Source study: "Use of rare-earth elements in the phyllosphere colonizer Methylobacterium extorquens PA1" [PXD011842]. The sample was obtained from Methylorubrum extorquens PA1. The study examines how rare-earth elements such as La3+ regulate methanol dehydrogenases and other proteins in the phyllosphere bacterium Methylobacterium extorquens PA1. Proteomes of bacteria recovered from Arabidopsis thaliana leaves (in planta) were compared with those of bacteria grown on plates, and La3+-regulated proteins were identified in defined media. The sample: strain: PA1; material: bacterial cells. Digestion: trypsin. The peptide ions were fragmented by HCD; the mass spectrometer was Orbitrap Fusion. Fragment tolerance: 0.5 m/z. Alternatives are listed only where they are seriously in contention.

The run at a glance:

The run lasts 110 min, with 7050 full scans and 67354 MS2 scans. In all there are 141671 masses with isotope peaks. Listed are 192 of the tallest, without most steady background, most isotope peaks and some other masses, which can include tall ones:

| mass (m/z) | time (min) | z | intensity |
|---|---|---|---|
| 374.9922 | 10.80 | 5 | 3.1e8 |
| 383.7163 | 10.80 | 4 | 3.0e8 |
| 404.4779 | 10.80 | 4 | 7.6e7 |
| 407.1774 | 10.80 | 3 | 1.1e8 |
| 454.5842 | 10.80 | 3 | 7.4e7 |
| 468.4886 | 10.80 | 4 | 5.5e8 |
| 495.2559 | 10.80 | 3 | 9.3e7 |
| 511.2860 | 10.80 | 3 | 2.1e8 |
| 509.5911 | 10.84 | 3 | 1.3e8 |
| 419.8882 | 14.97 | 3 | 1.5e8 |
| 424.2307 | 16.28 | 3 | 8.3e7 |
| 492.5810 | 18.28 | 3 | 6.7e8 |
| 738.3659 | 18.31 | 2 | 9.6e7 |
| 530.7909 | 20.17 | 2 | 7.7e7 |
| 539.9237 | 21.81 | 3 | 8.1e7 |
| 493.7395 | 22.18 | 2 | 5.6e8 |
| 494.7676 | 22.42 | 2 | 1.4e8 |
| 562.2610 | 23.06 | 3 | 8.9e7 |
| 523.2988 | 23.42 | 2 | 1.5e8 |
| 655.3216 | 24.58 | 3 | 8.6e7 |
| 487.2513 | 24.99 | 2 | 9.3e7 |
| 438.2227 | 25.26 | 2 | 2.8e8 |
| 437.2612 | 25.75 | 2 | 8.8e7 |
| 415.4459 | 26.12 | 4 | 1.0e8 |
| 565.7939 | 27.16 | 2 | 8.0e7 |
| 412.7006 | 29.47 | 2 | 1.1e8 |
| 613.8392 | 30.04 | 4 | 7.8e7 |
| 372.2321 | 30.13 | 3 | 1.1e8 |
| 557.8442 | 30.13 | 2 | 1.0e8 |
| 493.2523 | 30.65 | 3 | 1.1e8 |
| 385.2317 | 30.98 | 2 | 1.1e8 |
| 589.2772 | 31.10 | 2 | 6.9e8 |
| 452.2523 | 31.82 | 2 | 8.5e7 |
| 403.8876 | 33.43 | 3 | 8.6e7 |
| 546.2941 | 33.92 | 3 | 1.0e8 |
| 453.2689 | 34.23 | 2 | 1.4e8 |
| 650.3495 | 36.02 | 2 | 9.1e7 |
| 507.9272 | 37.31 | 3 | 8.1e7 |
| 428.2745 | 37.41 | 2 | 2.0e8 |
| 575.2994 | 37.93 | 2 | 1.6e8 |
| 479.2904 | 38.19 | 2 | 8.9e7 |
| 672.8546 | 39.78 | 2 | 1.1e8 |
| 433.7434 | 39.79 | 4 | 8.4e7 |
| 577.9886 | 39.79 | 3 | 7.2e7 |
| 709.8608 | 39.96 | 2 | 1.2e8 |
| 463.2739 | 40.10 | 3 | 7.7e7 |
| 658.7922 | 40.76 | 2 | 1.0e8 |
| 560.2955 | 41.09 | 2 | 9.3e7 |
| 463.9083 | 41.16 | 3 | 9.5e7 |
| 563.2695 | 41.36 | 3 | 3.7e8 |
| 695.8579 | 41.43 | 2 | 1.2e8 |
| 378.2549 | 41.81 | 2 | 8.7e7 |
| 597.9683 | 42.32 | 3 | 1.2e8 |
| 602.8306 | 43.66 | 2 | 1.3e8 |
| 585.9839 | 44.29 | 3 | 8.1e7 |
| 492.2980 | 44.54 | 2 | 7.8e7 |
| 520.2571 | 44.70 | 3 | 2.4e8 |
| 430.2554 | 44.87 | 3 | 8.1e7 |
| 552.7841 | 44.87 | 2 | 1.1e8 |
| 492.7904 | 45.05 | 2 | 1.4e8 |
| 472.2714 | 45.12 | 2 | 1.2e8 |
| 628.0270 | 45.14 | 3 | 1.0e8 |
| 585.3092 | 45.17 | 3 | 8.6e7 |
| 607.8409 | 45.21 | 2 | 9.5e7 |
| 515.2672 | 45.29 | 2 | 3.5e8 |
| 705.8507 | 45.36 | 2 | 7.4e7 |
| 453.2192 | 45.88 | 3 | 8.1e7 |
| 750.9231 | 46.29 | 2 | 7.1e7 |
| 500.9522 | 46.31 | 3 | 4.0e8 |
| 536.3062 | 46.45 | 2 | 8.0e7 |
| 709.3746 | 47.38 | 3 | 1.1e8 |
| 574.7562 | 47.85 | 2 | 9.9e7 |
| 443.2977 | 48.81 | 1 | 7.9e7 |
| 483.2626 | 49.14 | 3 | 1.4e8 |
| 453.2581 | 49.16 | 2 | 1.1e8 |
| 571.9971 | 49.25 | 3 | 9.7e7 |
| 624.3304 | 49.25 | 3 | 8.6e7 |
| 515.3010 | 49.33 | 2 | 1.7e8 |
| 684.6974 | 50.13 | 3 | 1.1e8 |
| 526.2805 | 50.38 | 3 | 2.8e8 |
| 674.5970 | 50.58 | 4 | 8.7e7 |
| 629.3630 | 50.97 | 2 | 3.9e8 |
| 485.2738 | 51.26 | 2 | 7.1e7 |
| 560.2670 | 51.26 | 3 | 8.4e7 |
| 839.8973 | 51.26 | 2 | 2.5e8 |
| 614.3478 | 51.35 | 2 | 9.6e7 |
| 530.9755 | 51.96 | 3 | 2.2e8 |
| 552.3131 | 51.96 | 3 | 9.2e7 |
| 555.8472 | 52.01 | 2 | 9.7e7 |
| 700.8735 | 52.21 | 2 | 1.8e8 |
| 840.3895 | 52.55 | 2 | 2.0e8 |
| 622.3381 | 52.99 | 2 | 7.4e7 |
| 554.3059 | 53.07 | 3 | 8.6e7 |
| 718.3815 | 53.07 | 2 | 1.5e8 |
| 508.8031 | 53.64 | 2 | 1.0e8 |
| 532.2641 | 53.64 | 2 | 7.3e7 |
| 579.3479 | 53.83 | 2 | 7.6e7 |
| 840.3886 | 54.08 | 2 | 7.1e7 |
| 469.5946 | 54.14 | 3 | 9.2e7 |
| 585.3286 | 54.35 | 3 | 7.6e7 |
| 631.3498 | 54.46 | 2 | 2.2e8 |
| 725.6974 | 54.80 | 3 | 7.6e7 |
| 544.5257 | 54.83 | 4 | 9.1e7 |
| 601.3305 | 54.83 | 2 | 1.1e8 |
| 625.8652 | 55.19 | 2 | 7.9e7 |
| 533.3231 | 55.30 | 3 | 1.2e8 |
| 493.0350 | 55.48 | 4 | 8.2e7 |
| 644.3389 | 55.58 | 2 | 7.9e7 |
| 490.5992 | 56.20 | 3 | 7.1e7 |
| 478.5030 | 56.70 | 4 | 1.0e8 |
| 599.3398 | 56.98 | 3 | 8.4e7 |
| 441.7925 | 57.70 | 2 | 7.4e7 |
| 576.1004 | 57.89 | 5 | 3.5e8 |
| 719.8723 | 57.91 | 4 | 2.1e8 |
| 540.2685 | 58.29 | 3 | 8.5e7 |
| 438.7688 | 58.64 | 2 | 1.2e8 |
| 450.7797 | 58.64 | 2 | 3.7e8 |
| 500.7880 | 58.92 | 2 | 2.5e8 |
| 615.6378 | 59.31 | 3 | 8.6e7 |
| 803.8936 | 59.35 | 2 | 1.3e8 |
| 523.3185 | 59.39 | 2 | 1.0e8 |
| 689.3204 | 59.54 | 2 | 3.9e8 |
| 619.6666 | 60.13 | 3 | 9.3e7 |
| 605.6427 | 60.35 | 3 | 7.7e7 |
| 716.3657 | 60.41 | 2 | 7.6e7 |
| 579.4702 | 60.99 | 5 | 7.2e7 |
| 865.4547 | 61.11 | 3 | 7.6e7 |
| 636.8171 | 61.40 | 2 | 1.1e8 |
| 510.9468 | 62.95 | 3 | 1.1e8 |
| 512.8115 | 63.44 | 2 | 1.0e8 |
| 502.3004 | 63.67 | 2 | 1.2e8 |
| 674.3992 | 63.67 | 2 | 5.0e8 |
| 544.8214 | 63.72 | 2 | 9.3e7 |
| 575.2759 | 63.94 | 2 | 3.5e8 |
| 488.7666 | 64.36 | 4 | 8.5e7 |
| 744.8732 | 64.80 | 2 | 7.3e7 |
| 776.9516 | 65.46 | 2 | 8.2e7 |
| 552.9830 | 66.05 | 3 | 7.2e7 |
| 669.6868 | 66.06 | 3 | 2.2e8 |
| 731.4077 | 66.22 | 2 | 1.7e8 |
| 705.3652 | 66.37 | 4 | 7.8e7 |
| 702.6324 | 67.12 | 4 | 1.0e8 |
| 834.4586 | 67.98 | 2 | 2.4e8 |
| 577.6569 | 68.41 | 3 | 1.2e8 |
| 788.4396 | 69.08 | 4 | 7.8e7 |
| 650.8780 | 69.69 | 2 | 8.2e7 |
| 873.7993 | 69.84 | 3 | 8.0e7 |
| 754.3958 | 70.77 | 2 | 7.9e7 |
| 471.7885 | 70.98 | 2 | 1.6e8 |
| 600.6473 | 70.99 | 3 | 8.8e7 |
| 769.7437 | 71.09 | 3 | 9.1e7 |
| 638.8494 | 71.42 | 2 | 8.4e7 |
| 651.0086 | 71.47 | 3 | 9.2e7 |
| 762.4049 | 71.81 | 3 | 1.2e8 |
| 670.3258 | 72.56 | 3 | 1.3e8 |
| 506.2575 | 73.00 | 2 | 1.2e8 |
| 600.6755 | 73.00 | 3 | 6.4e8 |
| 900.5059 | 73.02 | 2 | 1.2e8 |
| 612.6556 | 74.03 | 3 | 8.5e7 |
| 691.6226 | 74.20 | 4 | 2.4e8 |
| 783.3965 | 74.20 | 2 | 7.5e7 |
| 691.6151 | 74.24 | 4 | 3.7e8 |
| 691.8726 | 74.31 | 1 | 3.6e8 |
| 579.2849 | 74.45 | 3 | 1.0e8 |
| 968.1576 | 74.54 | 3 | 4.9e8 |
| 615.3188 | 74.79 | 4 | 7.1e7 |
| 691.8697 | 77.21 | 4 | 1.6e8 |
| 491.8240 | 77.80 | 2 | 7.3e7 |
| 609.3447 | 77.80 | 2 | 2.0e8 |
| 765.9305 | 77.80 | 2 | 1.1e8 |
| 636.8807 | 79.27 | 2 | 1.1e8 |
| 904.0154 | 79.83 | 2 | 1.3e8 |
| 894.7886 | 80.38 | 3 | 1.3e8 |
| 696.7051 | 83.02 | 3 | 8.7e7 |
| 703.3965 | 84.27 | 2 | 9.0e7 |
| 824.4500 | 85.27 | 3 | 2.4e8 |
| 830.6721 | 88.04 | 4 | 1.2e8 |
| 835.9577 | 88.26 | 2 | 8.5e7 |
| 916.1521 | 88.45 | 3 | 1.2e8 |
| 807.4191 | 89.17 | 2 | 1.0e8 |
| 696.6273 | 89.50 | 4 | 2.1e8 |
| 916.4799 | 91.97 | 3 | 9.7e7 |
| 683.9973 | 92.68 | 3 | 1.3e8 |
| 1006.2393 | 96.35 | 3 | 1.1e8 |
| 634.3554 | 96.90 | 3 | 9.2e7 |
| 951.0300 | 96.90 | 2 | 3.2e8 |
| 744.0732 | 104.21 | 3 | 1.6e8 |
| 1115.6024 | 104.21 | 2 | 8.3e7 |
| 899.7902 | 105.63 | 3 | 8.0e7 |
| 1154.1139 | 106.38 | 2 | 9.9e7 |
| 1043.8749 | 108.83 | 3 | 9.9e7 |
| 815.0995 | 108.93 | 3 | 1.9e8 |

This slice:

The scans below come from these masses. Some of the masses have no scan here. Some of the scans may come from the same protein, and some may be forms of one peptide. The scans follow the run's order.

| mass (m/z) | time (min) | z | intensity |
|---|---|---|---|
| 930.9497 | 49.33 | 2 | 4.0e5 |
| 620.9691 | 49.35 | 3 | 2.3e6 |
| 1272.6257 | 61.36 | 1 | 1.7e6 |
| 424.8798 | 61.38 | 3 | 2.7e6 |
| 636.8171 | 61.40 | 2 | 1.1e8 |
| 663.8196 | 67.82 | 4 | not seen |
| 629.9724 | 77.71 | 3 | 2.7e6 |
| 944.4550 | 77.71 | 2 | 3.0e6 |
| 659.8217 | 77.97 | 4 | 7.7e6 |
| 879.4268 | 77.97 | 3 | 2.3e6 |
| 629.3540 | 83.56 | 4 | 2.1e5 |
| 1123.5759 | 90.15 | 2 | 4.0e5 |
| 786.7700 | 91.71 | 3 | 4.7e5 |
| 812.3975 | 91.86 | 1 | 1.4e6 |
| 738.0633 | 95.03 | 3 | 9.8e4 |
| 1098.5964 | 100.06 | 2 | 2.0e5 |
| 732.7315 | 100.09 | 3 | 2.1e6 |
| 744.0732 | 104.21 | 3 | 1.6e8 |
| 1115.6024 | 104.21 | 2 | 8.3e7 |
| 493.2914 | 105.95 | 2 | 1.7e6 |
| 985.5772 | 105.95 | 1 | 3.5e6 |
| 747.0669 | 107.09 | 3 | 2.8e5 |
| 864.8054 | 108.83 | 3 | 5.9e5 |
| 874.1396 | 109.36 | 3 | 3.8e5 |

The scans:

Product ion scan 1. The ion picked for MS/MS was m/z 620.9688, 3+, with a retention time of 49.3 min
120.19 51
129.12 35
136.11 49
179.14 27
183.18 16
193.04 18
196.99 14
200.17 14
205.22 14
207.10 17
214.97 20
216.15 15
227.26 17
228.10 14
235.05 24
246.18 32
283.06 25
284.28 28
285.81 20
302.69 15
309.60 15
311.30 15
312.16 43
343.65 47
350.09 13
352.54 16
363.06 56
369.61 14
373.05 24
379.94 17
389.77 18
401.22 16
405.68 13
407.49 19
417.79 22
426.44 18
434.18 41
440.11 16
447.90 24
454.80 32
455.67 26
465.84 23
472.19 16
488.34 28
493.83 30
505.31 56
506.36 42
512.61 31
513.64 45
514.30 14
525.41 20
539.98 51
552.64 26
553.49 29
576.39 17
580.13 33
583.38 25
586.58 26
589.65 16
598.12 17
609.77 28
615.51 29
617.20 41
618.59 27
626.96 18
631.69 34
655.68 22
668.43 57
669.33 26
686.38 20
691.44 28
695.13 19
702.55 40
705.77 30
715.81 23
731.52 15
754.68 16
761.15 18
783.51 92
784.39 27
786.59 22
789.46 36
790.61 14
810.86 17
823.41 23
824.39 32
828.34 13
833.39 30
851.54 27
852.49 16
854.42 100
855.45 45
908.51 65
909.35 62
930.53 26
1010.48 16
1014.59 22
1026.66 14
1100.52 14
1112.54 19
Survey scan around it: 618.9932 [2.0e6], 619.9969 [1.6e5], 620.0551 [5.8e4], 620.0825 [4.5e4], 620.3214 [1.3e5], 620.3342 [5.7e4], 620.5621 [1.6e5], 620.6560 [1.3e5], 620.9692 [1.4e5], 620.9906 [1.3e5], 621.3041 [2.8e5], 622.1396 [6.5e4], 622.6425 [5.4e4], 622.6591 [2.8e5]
Leading candidate: RLEAM[+15.9949]SFGVADYAASTR
Estimated confidence: high, 99%
Protein: CoA ester lyase (mclA, P71503, Methylorubrum extorquens)
Interpreted peaks: 854.42 [y8]; 783.51 [y7]; 908.51 [b8]; 668.43 [y6]; 363.06 [y3]; 505.31 [y5]; 120.19 [imm. F]; 539.98 [b10^2+]; 136.11 [imm. Y]; 855.45 [y8 isotope]; 434.18 [y4]; 617.20 [b5]; 129.12 [a1]; 454.80 [b8^2+]; 833.39 [b7-H2O]; 784.39 [y7 isotope]; 851.54 [b7]; 669.33 [y6 isotope]; 686.38 [b6-H2O]; 426.44 [b7^2+]; 1010.48 [y10]; 852.49 [b7 isotope]; 200.17 [b3^2+]

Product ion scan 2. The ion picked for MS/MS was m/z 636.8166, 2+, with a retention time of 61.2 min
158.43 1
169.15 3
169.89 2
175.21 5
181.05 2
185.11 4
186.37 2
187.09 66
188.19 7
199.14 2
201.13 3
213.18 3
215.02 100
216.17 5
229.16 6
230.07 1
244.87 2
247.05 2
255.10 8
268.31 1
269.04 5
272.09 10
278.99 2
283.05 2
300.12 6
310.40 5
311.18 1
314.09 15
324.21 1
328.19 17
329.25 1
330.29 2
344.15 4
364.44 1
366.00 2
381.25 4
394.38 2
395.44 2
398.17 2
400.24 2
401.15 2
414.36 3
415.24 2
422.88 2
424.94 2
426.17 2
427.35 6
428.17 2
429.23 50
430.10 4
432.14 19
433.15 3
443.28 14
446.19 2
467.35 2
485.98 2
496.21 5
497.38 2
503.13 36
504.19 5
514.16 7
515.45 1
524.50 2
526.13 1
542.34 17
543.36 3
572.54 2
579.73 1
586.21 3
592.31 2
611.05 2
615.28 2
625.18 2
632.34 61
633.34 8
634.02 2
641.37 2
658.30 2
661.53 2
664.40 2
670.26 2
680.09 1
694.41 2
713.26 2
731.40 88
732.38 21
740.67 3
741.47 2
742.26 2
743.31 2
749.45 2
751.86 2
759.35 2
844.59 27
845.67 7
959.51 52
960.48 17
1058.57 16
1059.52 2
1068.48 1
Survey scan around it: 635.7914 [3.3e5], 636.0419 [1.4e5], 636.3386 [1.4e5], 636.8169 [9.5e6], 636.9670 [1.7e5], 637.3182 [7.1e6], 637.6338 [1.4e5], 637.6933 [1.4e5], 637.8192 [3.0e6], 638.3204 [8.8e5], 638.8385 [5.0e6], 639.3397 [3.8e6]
Leading candidate: DVVDIVEAC[+57.0215]PR
Estimated confidence: high, 99%
Protein: CoA ester lyase (mclA, P71503, Methylorubrum extorquens)
Interpreted peaks: 215.02 [b2]; 731.40 [y6]; 187.09 [a2]; 632.34 [y5]; 959.51 [y8]; 429.23 [b4]; 503.13 [y4]; 844.59 [y7]; 732.38 [y6 isotope]; 432.14 [y3]; 960.48 [y8 isotope]; 542.34 [b5]; 1058.57 [y9]; 314.09 [b3]; 272.09 [y2]; 633.34 [y5 isotope]; 255.10 [y2-NH3]; 845.67 [y7 isotope]; 504.19 [y4 isotope]; 175.21 [y1]; 430.10 [b4 isotope]; 433.15 [y3 isotope]; 543.36 [b5 isotope]; 641.37 [b6]; 401.15 [a4]; 1059.52 [y9 isotope]

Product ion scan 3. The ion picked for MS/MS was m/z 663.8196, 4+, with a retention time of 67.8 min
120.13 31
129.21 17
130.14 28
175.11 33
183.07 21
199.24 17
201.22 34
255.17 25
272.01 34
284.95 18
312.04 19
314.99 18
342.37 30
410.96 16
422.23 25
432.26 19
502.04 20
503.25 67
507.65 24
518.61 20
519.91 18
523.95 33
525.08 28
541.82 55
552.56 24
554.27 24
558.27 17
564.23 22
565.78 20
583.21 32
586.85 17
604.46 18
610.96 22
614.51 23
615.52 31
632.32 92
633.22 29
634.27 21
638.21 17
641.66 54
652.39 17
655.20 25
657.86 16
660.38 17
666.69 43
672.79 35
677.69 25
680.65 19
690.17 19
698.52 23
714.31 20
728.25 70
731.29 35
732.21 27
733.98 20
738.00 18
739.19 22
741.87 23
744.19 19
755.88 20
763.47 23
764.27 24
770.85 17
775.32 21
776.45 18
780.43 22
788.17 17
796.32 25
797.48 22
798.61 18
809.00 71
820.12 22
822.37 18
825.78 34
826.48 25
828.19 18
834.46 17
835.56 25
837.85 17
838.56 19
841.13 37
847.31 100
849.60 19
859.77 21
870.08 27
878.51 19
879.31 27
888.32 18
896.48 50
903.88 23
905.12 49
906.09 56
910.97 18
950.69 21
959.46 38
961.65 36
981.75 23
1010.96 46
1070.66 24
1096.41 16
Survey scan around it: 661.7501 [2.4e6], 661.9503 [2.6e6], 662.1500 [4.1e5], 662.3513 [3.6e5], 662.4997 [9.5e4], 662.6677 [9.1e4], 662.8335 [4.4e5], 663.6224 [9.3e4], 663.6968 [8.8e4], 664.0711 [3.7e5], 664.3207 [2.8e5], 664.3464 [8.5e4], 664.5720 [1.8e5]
Relative to scan 2, the neutral mass is about 1379.63 Da heavier. Recurring here: scan 2's y1, y3, y4, y5, y6 and y8.
Leading candidate: INGLDTHYM[+15.9949]YRDVVDIVEAC[+57.0215]PR
Estimated confidence: high, 99%
Protein: CoA ester lyase (mclA, P71503, Methylorubrum extorquens)
Interpreted peaks: 847.31 [b14^2+ or y21^3+]; 632.32 [y5]; 809.00 [y20^3+]; 503.25 [y4]; 641.66 [b16^3+]; 905.12 [b15^2+]; 1010.96 [b17^2+]; 959.46 [y8]; 961.65 [b16^2+]; 731.29 [y6]; 175.11 [y1]; 633.22 [y5 isotope]; 870.08 [y14^2+]; 796.32 [y13^2+]; 255.17 [y2-NH3]; 1070.66 [y17^2+]; 714.31 [y6-NH3 or y17^3+]; 432.26 [y3]

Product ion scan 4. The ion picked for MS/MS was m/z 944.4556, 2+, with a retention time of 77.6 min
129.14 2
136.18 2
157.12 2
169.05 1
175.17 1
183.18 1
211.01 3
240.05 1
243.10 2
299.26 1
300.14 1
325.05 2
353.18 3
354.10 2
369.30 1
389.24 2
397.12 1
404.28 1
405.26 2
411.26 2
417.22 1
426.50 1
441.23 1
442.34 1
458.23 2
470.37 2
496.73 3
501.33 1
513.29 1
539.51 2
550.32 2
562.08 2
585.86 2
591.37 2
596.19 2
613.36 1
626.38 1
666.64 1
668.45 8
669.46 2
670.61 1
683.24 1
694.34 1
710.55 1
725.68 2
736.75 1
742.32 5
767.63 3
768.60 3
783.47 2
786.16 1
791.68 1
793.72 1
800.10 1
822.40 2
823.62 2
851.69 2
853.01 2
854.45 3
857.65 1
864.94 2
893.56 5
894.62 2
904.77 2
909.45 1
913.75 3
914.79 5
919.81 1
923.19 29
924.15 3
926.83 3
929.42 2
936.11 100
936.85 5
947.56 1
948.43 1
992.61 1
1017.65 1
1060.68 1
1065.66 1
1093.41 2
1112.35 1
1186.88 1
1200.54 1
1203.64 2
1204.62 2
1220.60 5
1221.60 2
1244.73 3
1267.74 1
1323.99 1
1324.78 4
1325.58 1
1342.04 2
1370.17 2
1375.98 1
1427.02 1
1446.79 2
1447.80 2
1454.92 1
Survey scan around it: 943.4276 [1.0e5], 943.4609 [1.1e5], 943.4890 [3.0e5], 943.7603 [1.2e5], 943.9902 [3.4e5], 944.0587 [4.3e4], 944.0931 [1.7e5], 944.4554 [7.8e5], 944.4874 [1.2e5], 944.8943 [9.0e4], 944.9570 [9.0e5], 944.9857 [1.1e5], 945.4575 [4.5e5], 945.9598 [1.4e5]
Leading candidate: [+43.0058]-RLEAMSFGVADYAASTR
Estimated confidence: medium, 75%
Alternative assignments: something else (very low, 25%)
Protein: CoA ester lyase (mclA, P71503, Methylorubrum extorquens), if the peptide is right
Interpreted peaks: 668.45 [y6]; 1220.60 [b11]; 1244.73 [y12]; 854.45 [y8]; 1203.64 [b11-NH3]; 157.12 [y1-H2O]; 1221.60 [b11 isotope]; 1204.62 [b11-NH3 isotope]; 669.46 [y6 isotope]

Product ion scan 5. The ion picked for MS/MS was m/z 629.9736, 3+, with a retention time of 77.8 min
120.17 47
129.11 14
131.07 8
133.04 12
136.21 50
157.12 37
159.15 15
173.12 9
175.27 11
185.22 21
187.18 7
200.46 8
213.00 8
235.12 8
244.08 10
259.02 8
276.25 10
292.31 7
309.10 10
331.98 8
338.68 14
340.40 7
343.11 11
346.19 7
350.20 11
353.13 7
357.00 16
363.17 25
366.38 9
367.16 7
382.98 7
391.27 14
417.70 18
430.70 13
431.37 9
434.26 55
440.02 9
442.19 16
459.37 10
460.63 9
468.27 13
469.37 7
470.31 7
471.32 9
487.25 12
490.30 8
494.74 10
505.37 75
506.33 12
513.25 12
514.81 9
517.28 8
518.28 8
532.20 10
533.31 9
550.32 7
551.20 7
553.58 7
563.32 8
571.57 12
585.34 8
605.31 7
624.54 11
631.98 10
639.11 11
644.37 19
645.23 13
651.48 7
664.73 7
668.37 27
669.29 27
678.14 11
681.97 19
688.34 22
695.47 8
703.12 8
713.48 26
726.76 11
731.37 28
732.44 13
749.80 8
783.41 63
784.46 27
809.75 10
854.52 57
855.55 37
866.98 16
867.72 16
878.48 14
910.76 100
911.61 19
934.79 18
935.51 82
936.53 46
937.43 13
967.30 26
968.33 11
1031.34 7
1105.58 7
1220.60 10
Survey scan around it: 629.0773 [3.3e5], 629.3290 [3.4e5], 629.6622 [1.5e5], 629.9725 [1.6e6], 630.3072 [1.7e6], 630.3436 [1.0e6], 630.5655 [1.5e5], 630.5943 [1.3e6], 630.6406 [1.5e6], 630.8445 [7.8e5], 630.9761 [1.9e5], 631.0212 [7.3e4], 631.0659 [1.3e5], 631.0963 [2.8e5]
Leading candidate: [+43.0058]-RLEAMSFGVADYAASTR
Estimated confidence: low, 50%
Alternative assignments: something else (low, 50%)
Protein: CoA ester lyase (mclA, P71503, Methylorubrum extorquens), if the peptide is right
Interpreted peaks: 935.51 [b8]; 505.37 [y5]; 783.41 [y7]; 854.52 [y8]; 434.26 [y4]; 136.21 [imm. Y]; 120.17 [imm. F]; 936.53 [b8 isotope]; 157.12 [y1-H2O or b2^2+]; 855.55 [y8 isotope]; 731.37 [b6]; 784.46 [y7 isotope]; 668.37 [y6]; 363.17 [y3]; 688.34 [y13^2+]; 644.37 [b5]; 442.19 [b3]; 878.48 [b7]; 732.44 [b6 isotope]; 468.27 [b8^2+ or y9-H2O^2+]; 513.25 [b4]; 506.33 [y5 isotope]; 175.27 [y1]; 276.25 [y2]; 459.37 [b8-H2O^2+]; 1220.60 [b11]; 440.02 [b7^2+]; 366.38 [b6^2+]; 553.58 [b10^2+]; 1105.58 [b10]; 346.19 [y3-NH3]

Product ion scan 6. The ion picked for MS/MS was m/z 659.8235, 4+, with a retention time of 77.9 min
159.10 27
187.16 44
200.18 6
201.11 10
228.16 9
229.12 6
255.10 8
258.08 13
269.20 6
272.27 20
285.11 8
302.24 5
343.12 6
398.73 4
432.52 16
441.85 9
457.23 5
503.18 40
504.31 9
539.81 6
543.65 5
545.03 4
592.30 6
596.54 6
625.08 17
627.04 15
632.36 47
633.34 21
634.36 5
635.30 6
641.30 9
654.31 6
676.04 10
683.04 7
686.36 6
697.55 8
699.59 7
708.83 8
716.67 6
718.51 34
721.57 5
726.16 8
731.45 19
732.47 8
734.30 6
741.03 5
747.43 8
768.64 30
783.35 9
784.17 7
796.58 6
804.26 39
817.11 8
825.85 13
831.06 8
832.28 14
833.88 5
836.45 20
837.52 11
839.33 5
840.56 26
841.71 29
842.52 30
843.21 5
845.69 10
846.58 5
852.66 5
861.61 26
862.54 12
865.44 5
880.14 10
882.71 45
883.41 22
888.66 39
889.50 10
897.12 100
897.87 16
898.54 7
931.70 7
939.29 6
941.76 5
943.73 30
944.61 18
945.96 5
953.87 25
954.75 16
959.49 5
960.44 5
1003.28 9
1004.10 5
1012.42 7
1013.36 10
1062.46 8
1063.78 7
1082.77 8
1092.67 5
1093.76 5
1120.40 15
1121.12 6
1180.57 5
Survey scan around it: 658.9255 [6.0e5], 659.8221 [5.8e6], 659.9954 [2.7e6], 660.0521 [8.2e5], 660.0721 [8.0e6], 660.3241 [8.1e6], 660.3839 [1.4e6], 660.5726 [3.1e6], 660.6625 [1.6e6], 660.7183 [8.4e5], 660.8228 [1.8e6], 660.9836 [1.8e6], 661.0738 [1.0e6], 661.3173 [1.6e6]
Against scan 3, this peptide measures about 15.98 Da lighter. The peaks in common include scan 3's y3, y4, y5, y6, y8 and y13^2+. Moved by the same mass, divided by the ion's charge: that scan's b15^2+ to 897.12, b16^2+ to 953.87.
Leading candidate: INGLDTHYMYRDVVDIVEAC[+57.0215]PR
Estimated confidence: high, 99%
Protein: CoA ester lyase (mclA, P71503, Methylorubrum extorquens)
Interpreted peaks: 897.12 [b15^2+]; 632.36 [y5]; 503.18 [y4]; 943.73 [y15^2+]; 953.87 [b16^2+]; 633.34 [y5 isotope]; 272.27 [y2]; 731.45 [y6]; 432.52 [y3]; 1120.40 [y18^2+]; 1003.28 [b17^2+ or y16-H2O^2+]; 228.16 [b2]; 504.31 [y4 isotope]; 732.47 [y6 isotope]; 285.11 [b3]; 683.04 [b11^2+]; 796.58 [y13^2+]; 200.18 [a2]; 959.49 [y8]

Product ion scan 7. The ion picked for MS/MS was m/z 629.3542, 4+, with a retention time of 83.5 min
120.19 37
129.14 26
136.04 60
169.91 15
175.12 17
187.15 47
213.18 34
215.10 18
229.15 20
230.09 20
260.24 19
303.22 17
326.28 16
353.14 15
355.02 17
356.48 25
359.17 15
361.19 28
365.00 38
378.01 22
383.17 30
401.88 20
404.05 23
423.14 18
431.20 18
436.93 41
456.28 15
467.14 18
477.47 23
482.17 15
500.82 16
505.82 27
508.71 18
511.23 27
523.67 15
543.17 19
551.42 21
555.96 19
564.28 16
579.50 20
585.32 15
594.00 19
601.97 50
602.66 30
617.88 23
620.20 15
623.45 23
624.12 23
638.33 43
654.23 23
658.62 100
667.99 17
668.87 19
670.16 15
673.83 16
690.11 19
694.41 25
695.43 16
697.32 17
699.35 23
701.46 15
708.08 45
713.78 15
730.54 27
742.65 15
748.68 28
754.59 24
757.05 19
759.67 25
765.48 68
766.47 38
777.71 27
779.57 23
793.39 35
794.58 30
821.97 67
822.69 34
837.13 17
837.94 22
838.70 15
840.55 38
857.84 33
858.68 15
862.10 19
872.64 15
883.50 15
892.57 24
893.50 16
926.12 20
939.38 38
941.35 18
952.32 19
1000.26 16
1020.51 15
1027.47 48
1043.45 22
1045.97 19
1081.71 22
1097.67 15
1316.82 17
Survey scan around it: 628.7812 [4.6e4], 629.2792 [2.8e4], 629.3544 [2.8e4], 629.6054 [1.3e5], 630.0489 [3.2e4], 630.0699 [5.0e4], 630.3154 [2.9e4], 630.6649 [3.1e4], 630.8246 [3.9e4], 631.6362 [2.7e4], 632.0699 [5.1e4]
Leading candidate: VGVPADVYAIDVLTTQIEQAKKR
Estimated confidence: high, 99%
Protein: CoA ester lyase (mclA, P71503, Methylorubrum extorquens)
Interpreted peaks: 658.62 [y11^2+]; 765.48 [y13^2+]; 821.97 [y14^2+ or b16^2+]; 136.04 [imm. Y]; 601.97 [y10^2+]; 708.08 [y12^2+]; 638.33 [b7]; 436.93 [y7^2+ or b9^2+]; 939.38 [y16^2+]; 857.84 [y15^2+]; 129.14 [a2]; 1081.71 [y19^2+]; 431.20 [y3]; 175.12 [y1]; 303.22 [y2]; 353.14 [b4]; 872.64 [y7 or b9]

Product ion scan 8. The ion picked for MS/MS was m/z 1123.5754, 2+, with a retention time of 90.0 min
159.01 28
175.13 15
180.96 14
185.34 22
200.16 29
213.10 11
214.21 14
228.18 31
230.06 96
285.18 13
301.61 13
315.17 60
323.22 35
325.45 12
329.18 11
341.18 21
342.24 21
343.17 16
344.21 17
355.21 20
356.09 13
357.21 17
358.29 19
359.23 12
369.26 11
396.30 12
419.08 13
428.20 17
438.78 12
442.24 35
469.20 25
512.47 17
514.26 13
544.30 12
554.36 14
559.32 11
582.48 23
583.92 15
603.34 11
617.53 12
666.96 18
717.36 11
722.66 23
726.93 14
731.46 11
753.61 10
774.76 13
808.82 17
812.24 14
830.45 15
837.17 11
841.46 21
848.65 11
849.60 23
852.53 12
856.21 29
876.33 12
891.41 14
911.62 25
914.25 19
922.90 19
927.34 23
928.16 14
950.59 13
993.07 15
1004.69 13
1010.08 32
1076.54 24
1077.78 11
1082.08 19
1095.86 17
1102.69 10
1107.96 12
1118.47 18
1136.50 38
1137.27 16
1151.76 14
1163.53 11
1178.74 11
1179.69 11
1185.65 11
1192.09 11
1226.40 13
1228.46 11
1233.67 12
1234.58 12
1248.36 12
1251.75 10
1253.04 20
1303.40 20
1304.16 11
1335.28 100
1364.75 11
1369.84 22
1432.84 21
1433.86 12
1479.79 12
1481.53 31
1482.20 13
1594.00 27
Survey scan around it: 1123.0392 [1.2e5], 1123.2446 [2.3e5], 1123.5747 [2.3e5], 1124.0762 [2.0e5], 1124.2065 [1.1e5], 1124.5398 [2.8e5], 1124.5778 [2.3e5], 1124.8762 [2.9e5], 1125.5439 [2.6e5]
Leading candidate: NIIQALNDLDWGNKTMMIR
Estimated confidence: high, 99%
Protein: CoA ester lyase (mclA, P71503, Methylorubrum extorquens)
Interpreted peaks: 1136.50 [y9]; 323.22 [b3-H2O]; 1010.08 [y17^2+]; 228.18 [b2]; 200.16 [a2]; 159.01 [imm. W]; 469.20 [b4]; 341.18 [b3]; 175.13 [y1]; 419.08 [y3]; 950.59 [y8]; 1479.79 [y12]; 1364.75 [y11]

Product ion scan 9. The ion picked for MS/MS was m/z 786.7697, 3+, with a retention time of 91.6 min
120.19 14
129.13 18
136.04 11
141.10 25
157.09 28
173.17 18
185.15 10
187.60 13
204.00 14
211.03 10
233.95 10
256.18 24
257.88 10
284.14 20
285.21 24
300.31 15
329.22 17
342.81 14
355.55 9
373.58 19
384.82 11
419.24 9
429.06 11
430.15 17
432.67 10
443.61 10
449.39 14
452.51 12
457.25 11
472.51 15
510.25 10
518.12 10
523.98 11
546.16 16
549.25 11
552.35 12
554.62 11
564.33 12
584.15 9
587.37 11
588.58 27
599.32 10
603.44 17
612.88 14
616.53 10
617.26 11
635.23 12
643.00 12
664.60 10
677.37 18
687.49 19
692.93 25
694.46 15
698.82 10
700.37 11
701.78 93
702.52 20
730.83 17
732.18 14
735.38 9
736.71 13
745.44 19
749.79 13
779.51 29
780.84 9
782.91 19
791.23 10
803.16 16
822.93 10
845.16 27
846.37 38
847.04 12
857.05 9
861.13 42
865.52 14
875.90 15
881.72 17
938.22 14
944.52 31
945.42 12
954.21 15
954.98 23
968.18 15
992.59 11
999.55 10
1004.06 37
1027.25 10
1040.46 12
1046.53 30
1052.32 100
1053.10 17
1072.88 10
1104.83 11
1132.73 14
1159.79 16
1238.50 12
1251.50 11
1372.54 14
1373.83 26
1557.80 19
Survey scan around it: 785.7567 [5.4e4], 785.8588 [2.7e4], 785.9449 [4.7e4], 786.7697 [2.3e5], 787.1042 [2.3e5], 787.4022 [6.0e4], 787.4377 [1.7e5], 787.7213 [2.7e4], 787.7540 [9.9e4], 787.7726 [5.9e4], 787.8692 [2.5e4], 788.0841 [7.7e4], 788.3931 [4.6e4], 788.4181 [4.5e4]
Against scan 7, the neutral mass is about 156.10 Da lighter. Shifted by that mass, divided by the ion's charge: scan 7's y10^2+ to 523.98 (y9^2+ here), y13^2+ to 687.49 (y12^2+ here), y15^2+ to 779.51 (y14^2+ here), y16^2+ to 861.13 (y15^2+ here).
Leading candidate: VGVPADVYAIDVLTTQIEQAKK
Estimated confidence: high, 99%
Protein: CoA ester lyase (mclA, P71503, Methylorubrum extorquens)
Interpreted peaks: 1052.32 [y19^2+]; 701.78 [y19^3+]; 861.13 [y15^2+]; 1046.53 [y9]; 779.51 [y14^2+]; 157.09 [b2]; 1373.83 [y12]; 256.18 [b3]; 687.49 [y12^2+]; 1557.80 [y14]; 129.13 [a2 or y1-H2O]; 603.44 [y5]; 329.22 [y3-NH3]; 1159.79 [y10]; 968.18 [y17^2+]; 136.04 [imm. Y]; 457.25 [y4-NH3]; 523.98 [y9^2+]; 780.84 [parent-H2O^3+]

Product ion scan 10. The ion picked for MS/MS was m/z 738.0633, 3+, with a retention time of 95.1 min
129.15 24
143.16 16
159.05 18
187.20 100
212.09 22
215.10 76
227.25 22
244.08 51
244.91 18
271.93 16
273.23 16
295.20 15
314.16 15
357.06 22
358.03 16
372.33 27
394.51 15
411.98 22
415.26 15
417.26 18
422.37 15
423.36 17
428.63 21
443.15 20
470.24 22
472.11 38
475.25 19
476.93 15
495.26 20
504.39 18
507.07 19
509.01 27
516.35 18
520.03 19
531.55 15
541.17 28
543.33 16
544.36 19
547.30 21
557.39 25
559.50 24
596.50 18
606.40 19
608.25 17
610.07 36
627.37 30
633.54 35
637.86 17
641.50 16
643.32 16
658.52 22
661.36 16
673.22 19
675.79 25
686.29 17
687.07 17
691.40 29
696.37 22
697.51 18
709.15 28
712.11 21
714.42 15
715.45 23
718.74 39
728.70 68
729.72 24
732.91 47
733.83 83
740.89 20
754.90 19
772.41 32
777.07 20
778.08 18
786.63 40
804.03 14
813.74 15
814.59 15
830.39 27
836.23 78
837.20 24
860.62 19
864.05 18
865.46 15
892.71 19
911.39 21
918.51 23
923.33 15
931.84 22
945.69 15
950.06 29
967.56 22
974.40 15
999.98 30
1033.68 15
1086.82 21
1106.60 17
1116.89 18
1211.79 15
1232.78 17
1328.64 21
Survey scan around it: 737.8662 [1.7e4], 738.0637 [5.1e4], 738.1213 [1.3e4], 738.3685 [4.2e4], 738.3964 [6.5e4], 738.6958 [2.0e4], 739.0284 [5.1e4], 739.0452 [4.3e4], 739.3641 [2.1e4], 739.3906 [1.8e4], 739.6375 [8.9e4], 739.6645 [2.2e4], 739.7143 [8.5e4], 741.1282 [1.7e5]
Compared with scan 2, the neutral mass is about 939.55 Da heavier. The peaks in common include scan 2's b2, b3 and b6. Shifted by that mass: scan 2's y2 to 1211.79 (y10 here).
Leading candidate: DVVDIVEAC[+57.0215]PRLDM[+15.9949]ILIPK
Estimated confidence: high, 98%
Protein: CoA ester lyase (mclA, P71503, Methylorubrum extorquens)
Interpreted peaks: 187.20 [a2]; 836.23 [y14^2+]; 215.10 [b2]; 244.08 [y2]; 732.91 [b13-H2O^2+]; 786.63 [y13^2+]; 999.98 [y17^2+]; 950.06 [y16^2+]; 129.15 [y1-H2O]; 357.06 [y3]; 470.24 [y4]; 606.40 [y10^2+]; 892.71 [y15^2+]; 686.29 [y11^2+]; 641.50 [b6]; 314.16 [b3]; 1211.79 [y10]; 1033.68 [b18^2+]

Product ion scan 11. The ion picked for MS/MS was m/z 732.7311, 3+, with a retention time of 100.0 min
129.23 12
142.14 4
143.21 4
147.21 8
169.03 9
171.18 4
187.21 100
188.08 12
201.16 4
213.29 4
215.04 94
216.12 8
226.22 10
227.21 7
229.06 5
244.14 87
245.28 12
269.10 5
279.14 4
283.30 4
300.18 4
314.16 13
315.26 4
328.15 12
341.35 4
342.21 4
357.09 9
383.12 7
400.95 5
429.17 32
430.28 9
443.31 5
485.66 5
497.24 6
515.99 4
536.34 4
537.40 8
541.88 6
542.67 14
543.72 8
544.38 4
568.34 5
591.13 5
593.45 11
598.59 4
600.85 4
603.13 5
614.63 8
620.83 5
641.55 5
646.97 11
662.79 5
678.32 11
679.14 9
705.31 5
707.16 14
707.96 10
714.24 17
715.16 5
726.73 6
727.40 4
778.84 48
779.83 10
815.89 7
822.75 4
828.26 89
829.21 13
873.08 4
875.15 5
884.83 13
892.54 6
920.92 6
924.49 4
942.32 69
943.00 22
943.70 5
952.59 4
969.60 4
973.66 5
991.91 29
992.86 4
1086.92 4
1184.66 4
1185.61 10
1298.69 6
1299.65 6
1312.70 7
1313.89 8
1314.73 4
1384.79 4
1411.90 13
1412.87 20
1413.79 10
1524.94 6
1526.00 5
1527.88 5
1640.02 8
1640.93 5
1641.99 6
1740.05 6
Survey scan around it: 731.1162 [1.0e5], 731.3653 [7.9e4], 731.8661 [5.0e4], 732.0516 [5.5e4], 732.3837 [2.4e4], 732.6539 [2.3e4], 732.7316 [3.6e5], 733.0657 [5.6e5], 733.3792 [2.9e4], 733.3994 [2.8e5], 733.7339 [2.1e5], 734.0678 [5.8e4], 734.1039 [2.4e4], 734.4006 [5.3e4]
Against scan 10, this peptide measures about 16.00 Da lighter. Shared peaks include that scan's b2, b3, y2 and y3. Moved by the same mass, divided by the ion's charge: that scan's y10^2+ to 598.59, y11^2+ to 678.32, y13^2+ to 778.84, y14^2+ to 828.26, y15^2+ to 884.83.
Leading candidate: DVVDIVEAC[+57.0215]PRLDMILIPK
Estimated confidence: high, 99%
Protein: CoA ester lyase (mclA, P71503, Methylorubrum extorquens)
Interpreted peaks: 187.21 [a2]; 215.04 [b2]; 828.26 [y14^2+]; 244.14 [y2]; 942.32 [y16^2+ or y8]; 778.84 [y13^2+]; 429.17 [b4]; 991.91 [y17^2+]; 714.24 [y6 or y12^2+]; 314.16 [b3]; 884.83 [y15^2+]; 678.32 [y11^2+]; 226.22 [y2-H2O]; 430.28 [b4 isotope]; 357.09 [y3]; 147.21 [y1]; 924.49 [y8-H2O]; 598.59 [y10^2+]

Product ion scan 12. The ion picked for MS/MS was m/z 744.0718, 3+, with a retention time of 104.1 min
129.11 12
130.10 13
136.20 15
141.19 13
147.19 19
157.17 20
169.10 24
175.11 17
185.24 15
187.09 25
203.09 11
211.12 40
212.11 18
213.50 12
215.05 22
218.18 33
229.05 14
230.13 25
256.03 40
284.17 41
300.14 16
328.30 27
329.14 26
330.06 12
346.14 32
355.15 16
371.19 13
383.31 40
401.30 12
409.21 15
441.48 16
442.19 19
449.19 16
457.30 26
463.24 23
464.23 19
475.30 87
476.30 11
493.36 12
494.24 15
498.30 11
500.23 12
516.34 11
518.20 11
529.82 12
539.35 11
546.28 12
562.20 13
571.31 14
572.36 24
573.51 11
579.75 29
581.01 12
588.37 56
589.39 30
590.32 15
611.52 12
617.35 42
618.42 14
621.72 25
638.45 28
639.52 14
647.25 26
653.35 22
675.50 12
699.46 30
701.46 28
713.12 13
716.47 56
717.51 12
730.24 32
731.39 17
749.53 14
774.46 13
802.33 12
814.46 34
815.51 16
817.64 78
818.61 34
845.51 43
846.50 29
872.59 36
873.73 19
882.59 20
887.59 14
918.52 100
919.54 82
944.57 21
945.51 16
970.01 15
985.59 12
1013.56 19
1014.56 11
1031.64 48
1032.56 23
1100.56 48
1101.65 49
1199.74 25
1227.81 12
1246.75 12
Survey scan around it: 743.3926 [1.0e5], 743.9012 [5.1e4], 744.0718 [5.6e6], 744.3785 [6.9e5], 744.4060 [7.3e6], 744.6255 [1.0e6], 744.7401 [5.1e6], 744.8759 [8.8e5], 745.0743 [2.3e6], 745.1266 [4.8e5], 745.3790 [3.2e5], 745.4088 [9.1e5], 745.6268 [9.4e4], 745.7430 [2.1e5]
Relative to scan 9, the neutral mass is about 128.09 Da lighter. Recurring here: that scan's b2. Moved by the same mass: scan 9's y5 to 475.30 (y4 here), y9 to 918.52 (y8 here), y10 to 1031.64 (y9 here).
Leading candidate: VGVPADVYAIDVLTTQIEQAK
Estimated confidence: high, 99%
Protein: CoA ester lyase (mclA, P71503, Methylorubrum extorquens)
Interpreted peaks: 918.52 [y8]; 475.30 [y4]; 817.64 [y7]; 588.37 [y5]; 716.47 [y6]; 1031.64 [y9]; 1100.56 [b11]; 872.59 [b9]; 818.61 [y7 isotope]; 218.18 [y2]; 346.14 [y3]; 638.45 [b7]; 457.30 [y4-H2O]; 1199.74 [b12]; 1032.56 [y9 isotope]; 157.17 [b2]; 873.73 [b9 isotope]; 147.19 [y1]; 1013.56 [y9-H2O]; 136.20 [imm. Y]; 409.21 [y7^2+]; 639.52 [b7 isotope]; 571.31 [y5-NH3]; 130.10 [y1-NH3]; 717.51 [y6 isotope]; 129.11 [a2 or y1-H2O]; 493.36 [b10^2+]; 985.59 [b10]; 539.35 [b6]; 516.34 [y9^2+]; 476.30 [y4 isotope]

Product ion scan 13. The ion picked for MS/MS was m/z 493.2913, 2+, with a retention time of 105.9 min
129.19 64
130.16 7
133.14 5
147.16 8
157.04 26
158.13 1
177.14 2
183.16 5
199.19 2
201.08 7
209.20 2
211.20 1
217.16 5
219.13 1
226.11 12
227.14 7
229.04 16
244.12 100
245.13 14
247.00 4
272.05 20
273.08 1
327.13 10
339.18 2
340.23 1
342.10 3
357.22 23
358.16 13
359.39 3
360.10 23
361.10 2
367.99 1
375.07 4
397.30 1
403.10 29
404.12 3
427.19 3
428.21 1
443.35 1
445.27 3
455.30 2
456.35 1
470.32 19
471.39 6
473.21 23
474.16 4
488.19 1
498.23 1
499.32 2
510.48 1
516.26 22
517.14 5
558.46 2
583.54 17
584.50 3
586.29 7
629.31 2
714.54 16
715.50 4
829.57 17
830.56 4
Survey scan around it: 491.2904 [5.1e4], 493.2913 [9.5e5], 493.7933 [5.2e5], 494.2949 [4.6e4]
Leading candidate: [+43.0058]-LDMILIPK
Estimated confidence: fairly high, 90%
Protein: CoA ester lyase (mclA, P71503, Methylorubrum extorquens)
Interpreted peaks: 244.12 [y2 or a2]; 129.19 [a1]; 403.10 [b3]; 157.04 [b1]; 357.22 [y3]; 516.26 [b4]; 272.05 [b2]; 470.32 [y4]; 829.57 [y7]; 583.54 [y5]; 714.54 [y6]; 226.11 [y2-H2O]; 147.16 [y1]; 471.39 [y4 isotope]; 517.14 [b4 isotope]; 375.07 [a3]; 830.56 [y7 isotope]; 715.50 [y6 isotope]; 404.12 [b3 isotope]; 584.50 [y5 isotope]; 629.31 [b5]

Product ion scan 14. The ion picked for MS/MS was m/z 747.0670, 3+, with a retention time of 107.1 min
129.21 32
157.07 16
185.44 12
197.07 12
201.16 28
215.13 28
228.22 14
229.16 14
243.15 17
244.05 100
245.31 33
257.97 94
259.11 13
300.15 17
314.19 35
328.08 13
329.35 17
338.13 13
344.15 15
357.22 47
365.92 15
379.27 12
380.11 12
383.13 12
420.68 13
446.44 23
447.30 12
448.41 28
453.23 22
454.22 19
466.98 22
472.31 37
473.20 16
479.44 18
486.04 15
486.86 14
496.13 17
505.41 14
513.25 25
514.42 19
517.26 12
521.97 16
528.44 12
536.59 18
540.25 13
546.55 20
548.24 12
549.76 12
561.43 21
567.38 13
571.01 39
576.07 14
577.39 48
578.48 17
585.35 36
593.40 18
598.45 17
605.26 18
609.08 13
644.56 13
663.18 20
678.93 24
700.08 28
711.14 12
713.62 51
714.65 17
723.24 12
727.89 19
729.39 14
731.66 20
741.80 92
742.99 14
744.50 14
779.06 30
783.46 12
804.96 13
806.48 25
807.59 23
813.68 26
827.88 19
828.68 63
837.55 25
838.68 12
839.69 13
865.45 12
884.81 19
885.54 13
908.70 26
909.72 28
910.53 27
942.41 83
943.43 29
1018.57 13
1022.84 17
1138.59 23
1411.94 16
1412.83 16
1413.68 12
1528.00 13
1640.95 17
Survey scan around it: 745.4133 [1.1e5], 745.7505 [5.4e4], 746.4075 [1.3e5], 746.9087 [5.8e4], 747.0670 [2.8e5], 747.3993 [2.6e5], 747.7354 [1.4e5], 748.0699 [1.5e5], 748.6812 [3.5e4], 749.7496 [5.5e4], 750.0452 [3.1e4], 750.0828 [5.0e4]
Leading candidate: [+43.0058]-DVVDIVEAC[+57.0215]PRLDMILIPK
Estimated confidence: very low, 25%
Alternative assignments: something else (medium, 75%)
Protein: CoA ester lyase (mclA, P71503, Methylorubrum extorquens), if the peptide is right
Interpreted peaks: 244.05 [y2]; 257.97 [b2]; 713.62 [y12^2+]; 357.22 [y3 or b3]; 571.01 [b10^2+]; 472.31 [b4]; 585.35 [b5]; 129.21 [y1-H2O]; 884.81 [y15^2+]; 827.88 [y14^2+]; 598.45 [y10^2+]; 473.20 [b4 isotope]; 885.54 [b15^2+]; 567.38 [b5-H2O]; 549.76 [y9^2+]

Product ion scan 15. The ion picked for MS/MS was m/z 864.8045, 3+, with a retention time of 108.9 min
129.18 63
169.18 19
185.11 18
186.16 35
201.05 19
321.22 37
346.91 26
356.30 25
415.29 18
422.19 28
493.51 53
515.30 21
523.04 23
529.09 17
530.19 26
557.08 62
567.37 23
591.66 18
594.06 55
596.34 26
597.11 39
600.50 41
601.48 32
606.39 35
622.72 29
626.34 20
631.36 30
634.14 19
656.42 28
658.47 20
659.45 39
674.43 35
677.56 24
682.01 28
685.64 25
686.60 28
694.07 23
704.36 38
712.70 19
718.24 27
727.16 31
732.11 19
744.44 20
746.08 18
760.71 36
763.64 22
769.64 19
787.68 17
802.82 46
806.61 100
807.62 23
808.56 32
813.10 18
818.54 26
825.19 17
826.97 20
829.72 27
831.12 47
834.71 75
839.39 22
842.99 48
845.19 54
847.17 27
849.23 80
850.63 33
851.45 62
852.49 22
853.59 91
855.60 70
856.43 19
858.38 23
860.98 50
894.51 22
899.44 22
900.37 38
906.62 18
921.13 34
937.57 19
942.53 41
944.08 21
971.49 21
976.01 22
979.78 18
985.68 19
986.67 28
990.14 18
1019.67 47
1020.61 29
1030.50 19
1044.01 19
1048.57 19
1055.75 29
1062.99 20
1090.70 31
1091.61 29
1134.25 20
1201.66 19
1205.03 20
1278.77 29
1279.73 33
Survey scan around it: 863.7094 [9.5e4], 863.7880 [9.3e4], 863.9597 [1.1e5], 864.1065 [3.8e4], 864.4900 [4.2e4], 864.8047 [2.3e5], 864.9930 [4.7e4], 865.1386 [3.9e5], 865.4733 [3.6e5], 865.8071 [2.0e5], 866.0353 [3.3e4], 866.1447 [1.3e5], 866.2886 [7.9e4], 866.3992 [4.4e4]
Leading candidate: KIGFEVLIETALGMANVEAIATSSK
Estimated confidence: high, 99%
Protein: CoA ester lyase (mclA, P71503, Methylorubrum extorquens)
Interpreted peaks: 806.61 [y8]; 129.18 [y1-H2O]; 493.51 [y5]; 1019.67 [y10]; 321.22 [y3]; 606.39 [y6]; 674.43 [b6]; 1090.70 [y11]; 1278.77 [y13]; 1020.61 [y10 isotope]; 656.42 [b6-H2O]; 686.60 [b13^2+]; 422.19 [y4]; 847.17 [y17^2+]; 677.56 [y7 or b13-H2O^2+]; 807.62 [y8 isotope]; 732.11 [y15^2+]; 1201.66 [b11]; 787.68 [b15^2+ or b7]

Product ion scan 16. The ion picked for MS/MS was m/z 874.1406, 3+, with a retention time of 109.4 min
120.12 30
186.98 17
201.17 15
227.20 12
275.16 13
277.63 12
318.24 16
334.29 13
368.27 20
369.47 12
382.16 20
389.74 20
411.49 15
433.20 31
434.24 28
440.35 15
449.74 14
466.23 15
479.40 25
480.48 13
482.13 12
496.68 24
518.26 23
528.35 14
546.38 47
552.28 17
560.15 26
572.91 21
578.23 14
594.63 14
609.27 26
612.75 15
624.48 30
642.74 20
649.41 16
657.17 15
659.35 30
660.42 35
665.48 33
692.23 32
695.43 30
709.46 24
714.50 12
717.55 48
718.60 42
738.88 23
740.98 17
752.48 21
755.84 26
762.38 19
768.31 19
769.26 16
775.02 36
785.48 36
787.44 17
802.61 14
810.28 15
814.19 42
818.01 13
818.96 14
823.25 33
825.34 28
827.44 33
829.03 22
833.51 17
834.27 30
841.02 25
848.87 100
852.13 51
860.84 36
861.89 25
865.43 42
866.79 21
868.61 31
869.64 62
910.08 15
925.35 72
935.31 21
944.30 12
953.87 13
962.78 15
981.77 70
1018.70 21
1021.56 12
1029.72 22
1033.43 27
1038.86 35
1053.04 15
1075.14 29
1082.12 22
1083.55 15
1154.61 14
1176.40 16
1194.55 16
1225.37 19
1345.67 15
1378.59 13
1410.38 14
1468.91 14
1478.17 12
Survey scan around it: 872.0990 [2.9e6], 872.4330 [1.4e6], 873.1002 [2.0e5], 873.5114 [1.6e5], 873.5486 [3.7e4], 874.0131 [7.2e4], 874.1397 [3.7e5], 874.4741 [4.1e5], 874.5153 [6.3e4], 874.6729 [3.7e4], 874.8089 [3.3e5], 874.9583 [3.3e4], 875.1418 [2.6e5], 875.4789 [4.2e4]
Leading candidate: IGFEVLIETALGMANVEAIATSSKR
Estimated confidence: high, 99%
Protein: CoA ester lyase (mclA, P71503, Methylorubrum extorquens)
Interpreted peaks: 925.35 [y18^2+]; 981.77 [y19^2+]; 546.38 [b5]; 860.84 [y17^2+]; 659.35 [b6]; 120.12 [imm. F]; 762.38 [y7]; 833.51 [y8]; 318.24 [b3]; 649.41 [y6]; 810.28 [y16^2+]; 578.23 [y5]; 714.50 [b14-H2O^2+]

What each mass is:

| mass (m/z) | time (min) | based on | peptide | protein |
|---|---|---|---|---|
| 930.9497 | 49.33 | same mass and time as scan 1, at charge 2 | RLEAM[+15.9949]SFGVADYAASTR | mclA |
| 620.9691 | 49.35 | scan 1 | RLEAM[+15.9949]SFGVADYAASTR | mclA |
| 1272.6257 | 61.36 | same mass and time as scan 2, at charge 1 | DVVDIVEAC[+57.0215]PR | mclA |
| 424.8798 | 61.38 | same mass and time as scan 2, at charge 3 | DVVDIVEAC[+57.0215]PR | mclA |
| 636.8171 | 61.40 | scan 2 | DVVDIVEAC[+57.0215]PR | mclA |
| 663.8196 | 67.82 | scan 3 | INGLDTHYM[+15.9949]YRDVVDIVEAC[+57.0215]PR | mclA |
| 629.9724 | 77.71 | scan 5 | [+43.0058]-RLEAMSFGVADYAASTR (only a guess) | mclA, if the peptide is right |
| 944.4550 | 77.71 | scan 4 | [+43.0058]-RLEAMSFGVADYAASTR (uncertain) | mclA, if the peptide is right |
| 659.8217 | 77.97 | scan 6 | INGLDTHYMYRDVVDIVEAC[+57.0215]PR | mclA |
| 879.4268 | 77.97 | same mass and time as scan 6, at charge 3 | INGLDTHYMYRDVVDIVEAC[+57.0215]PR | mclA |
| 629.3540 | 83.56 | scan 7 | VGVPADVYAIDVLTTQIEQAKKR | mclA |
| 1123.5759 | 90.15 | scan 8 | NIIQALNDLDWGNKTMMIR | mclA |
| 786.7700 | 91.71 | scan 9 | VGVPADVYAIDVLTTQIEQAKK | mclA |
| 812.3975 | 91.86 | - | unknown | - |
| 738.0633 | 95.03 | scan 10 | DVVDIVEAC[+57.0215]PRLDM[+15.9949]ILIPK | mclA |
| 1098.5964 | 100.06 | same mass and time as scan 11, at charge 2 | DVVDIVEAC[+57.0215]PRLDMILIPK | mclA |
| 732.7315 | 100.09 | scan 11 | DVVDIVEAC[+57.0215]PRLDMILIPK | mclA |
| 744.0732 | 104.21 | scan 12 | VGVPADVYAIDVLTTQIEQAK | mclA |
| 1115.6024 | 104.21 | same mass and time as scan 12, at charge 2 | VGVPADVYAIDVLTTQIEQAK | mclA |
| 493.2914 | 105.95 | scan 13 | [+43.0058]-LDMILIPK | mclA |
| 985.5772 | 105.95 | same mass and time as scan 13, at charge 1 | [+43.0058]-LDMILIPK | mclA |
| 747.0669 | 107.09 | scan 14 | [+43.0058]-DVVDIVEAC[+57.0215]PRLDMILIPK (only a guess) | mclA, if the peptide is right |
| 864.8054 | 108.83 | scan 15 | KIGFEVLIETALGMANVEAIATSSK | mclA |
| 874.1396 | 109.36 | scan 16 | IGFEVLIETALGMANVEAIATSSKR | mclA |

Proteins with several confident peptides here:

- Scans 1, 2, 3, 6, 7, 8, 9, 10, 11, 12, 13, 15 and 16: 11 peptides of CoA ester lyase (mclA, P71503, Methylorubrum extorquens). These scans cover residues 58-129 and 132-173 of its 324 residues. Scans 4, 5 and 14 may belong here too.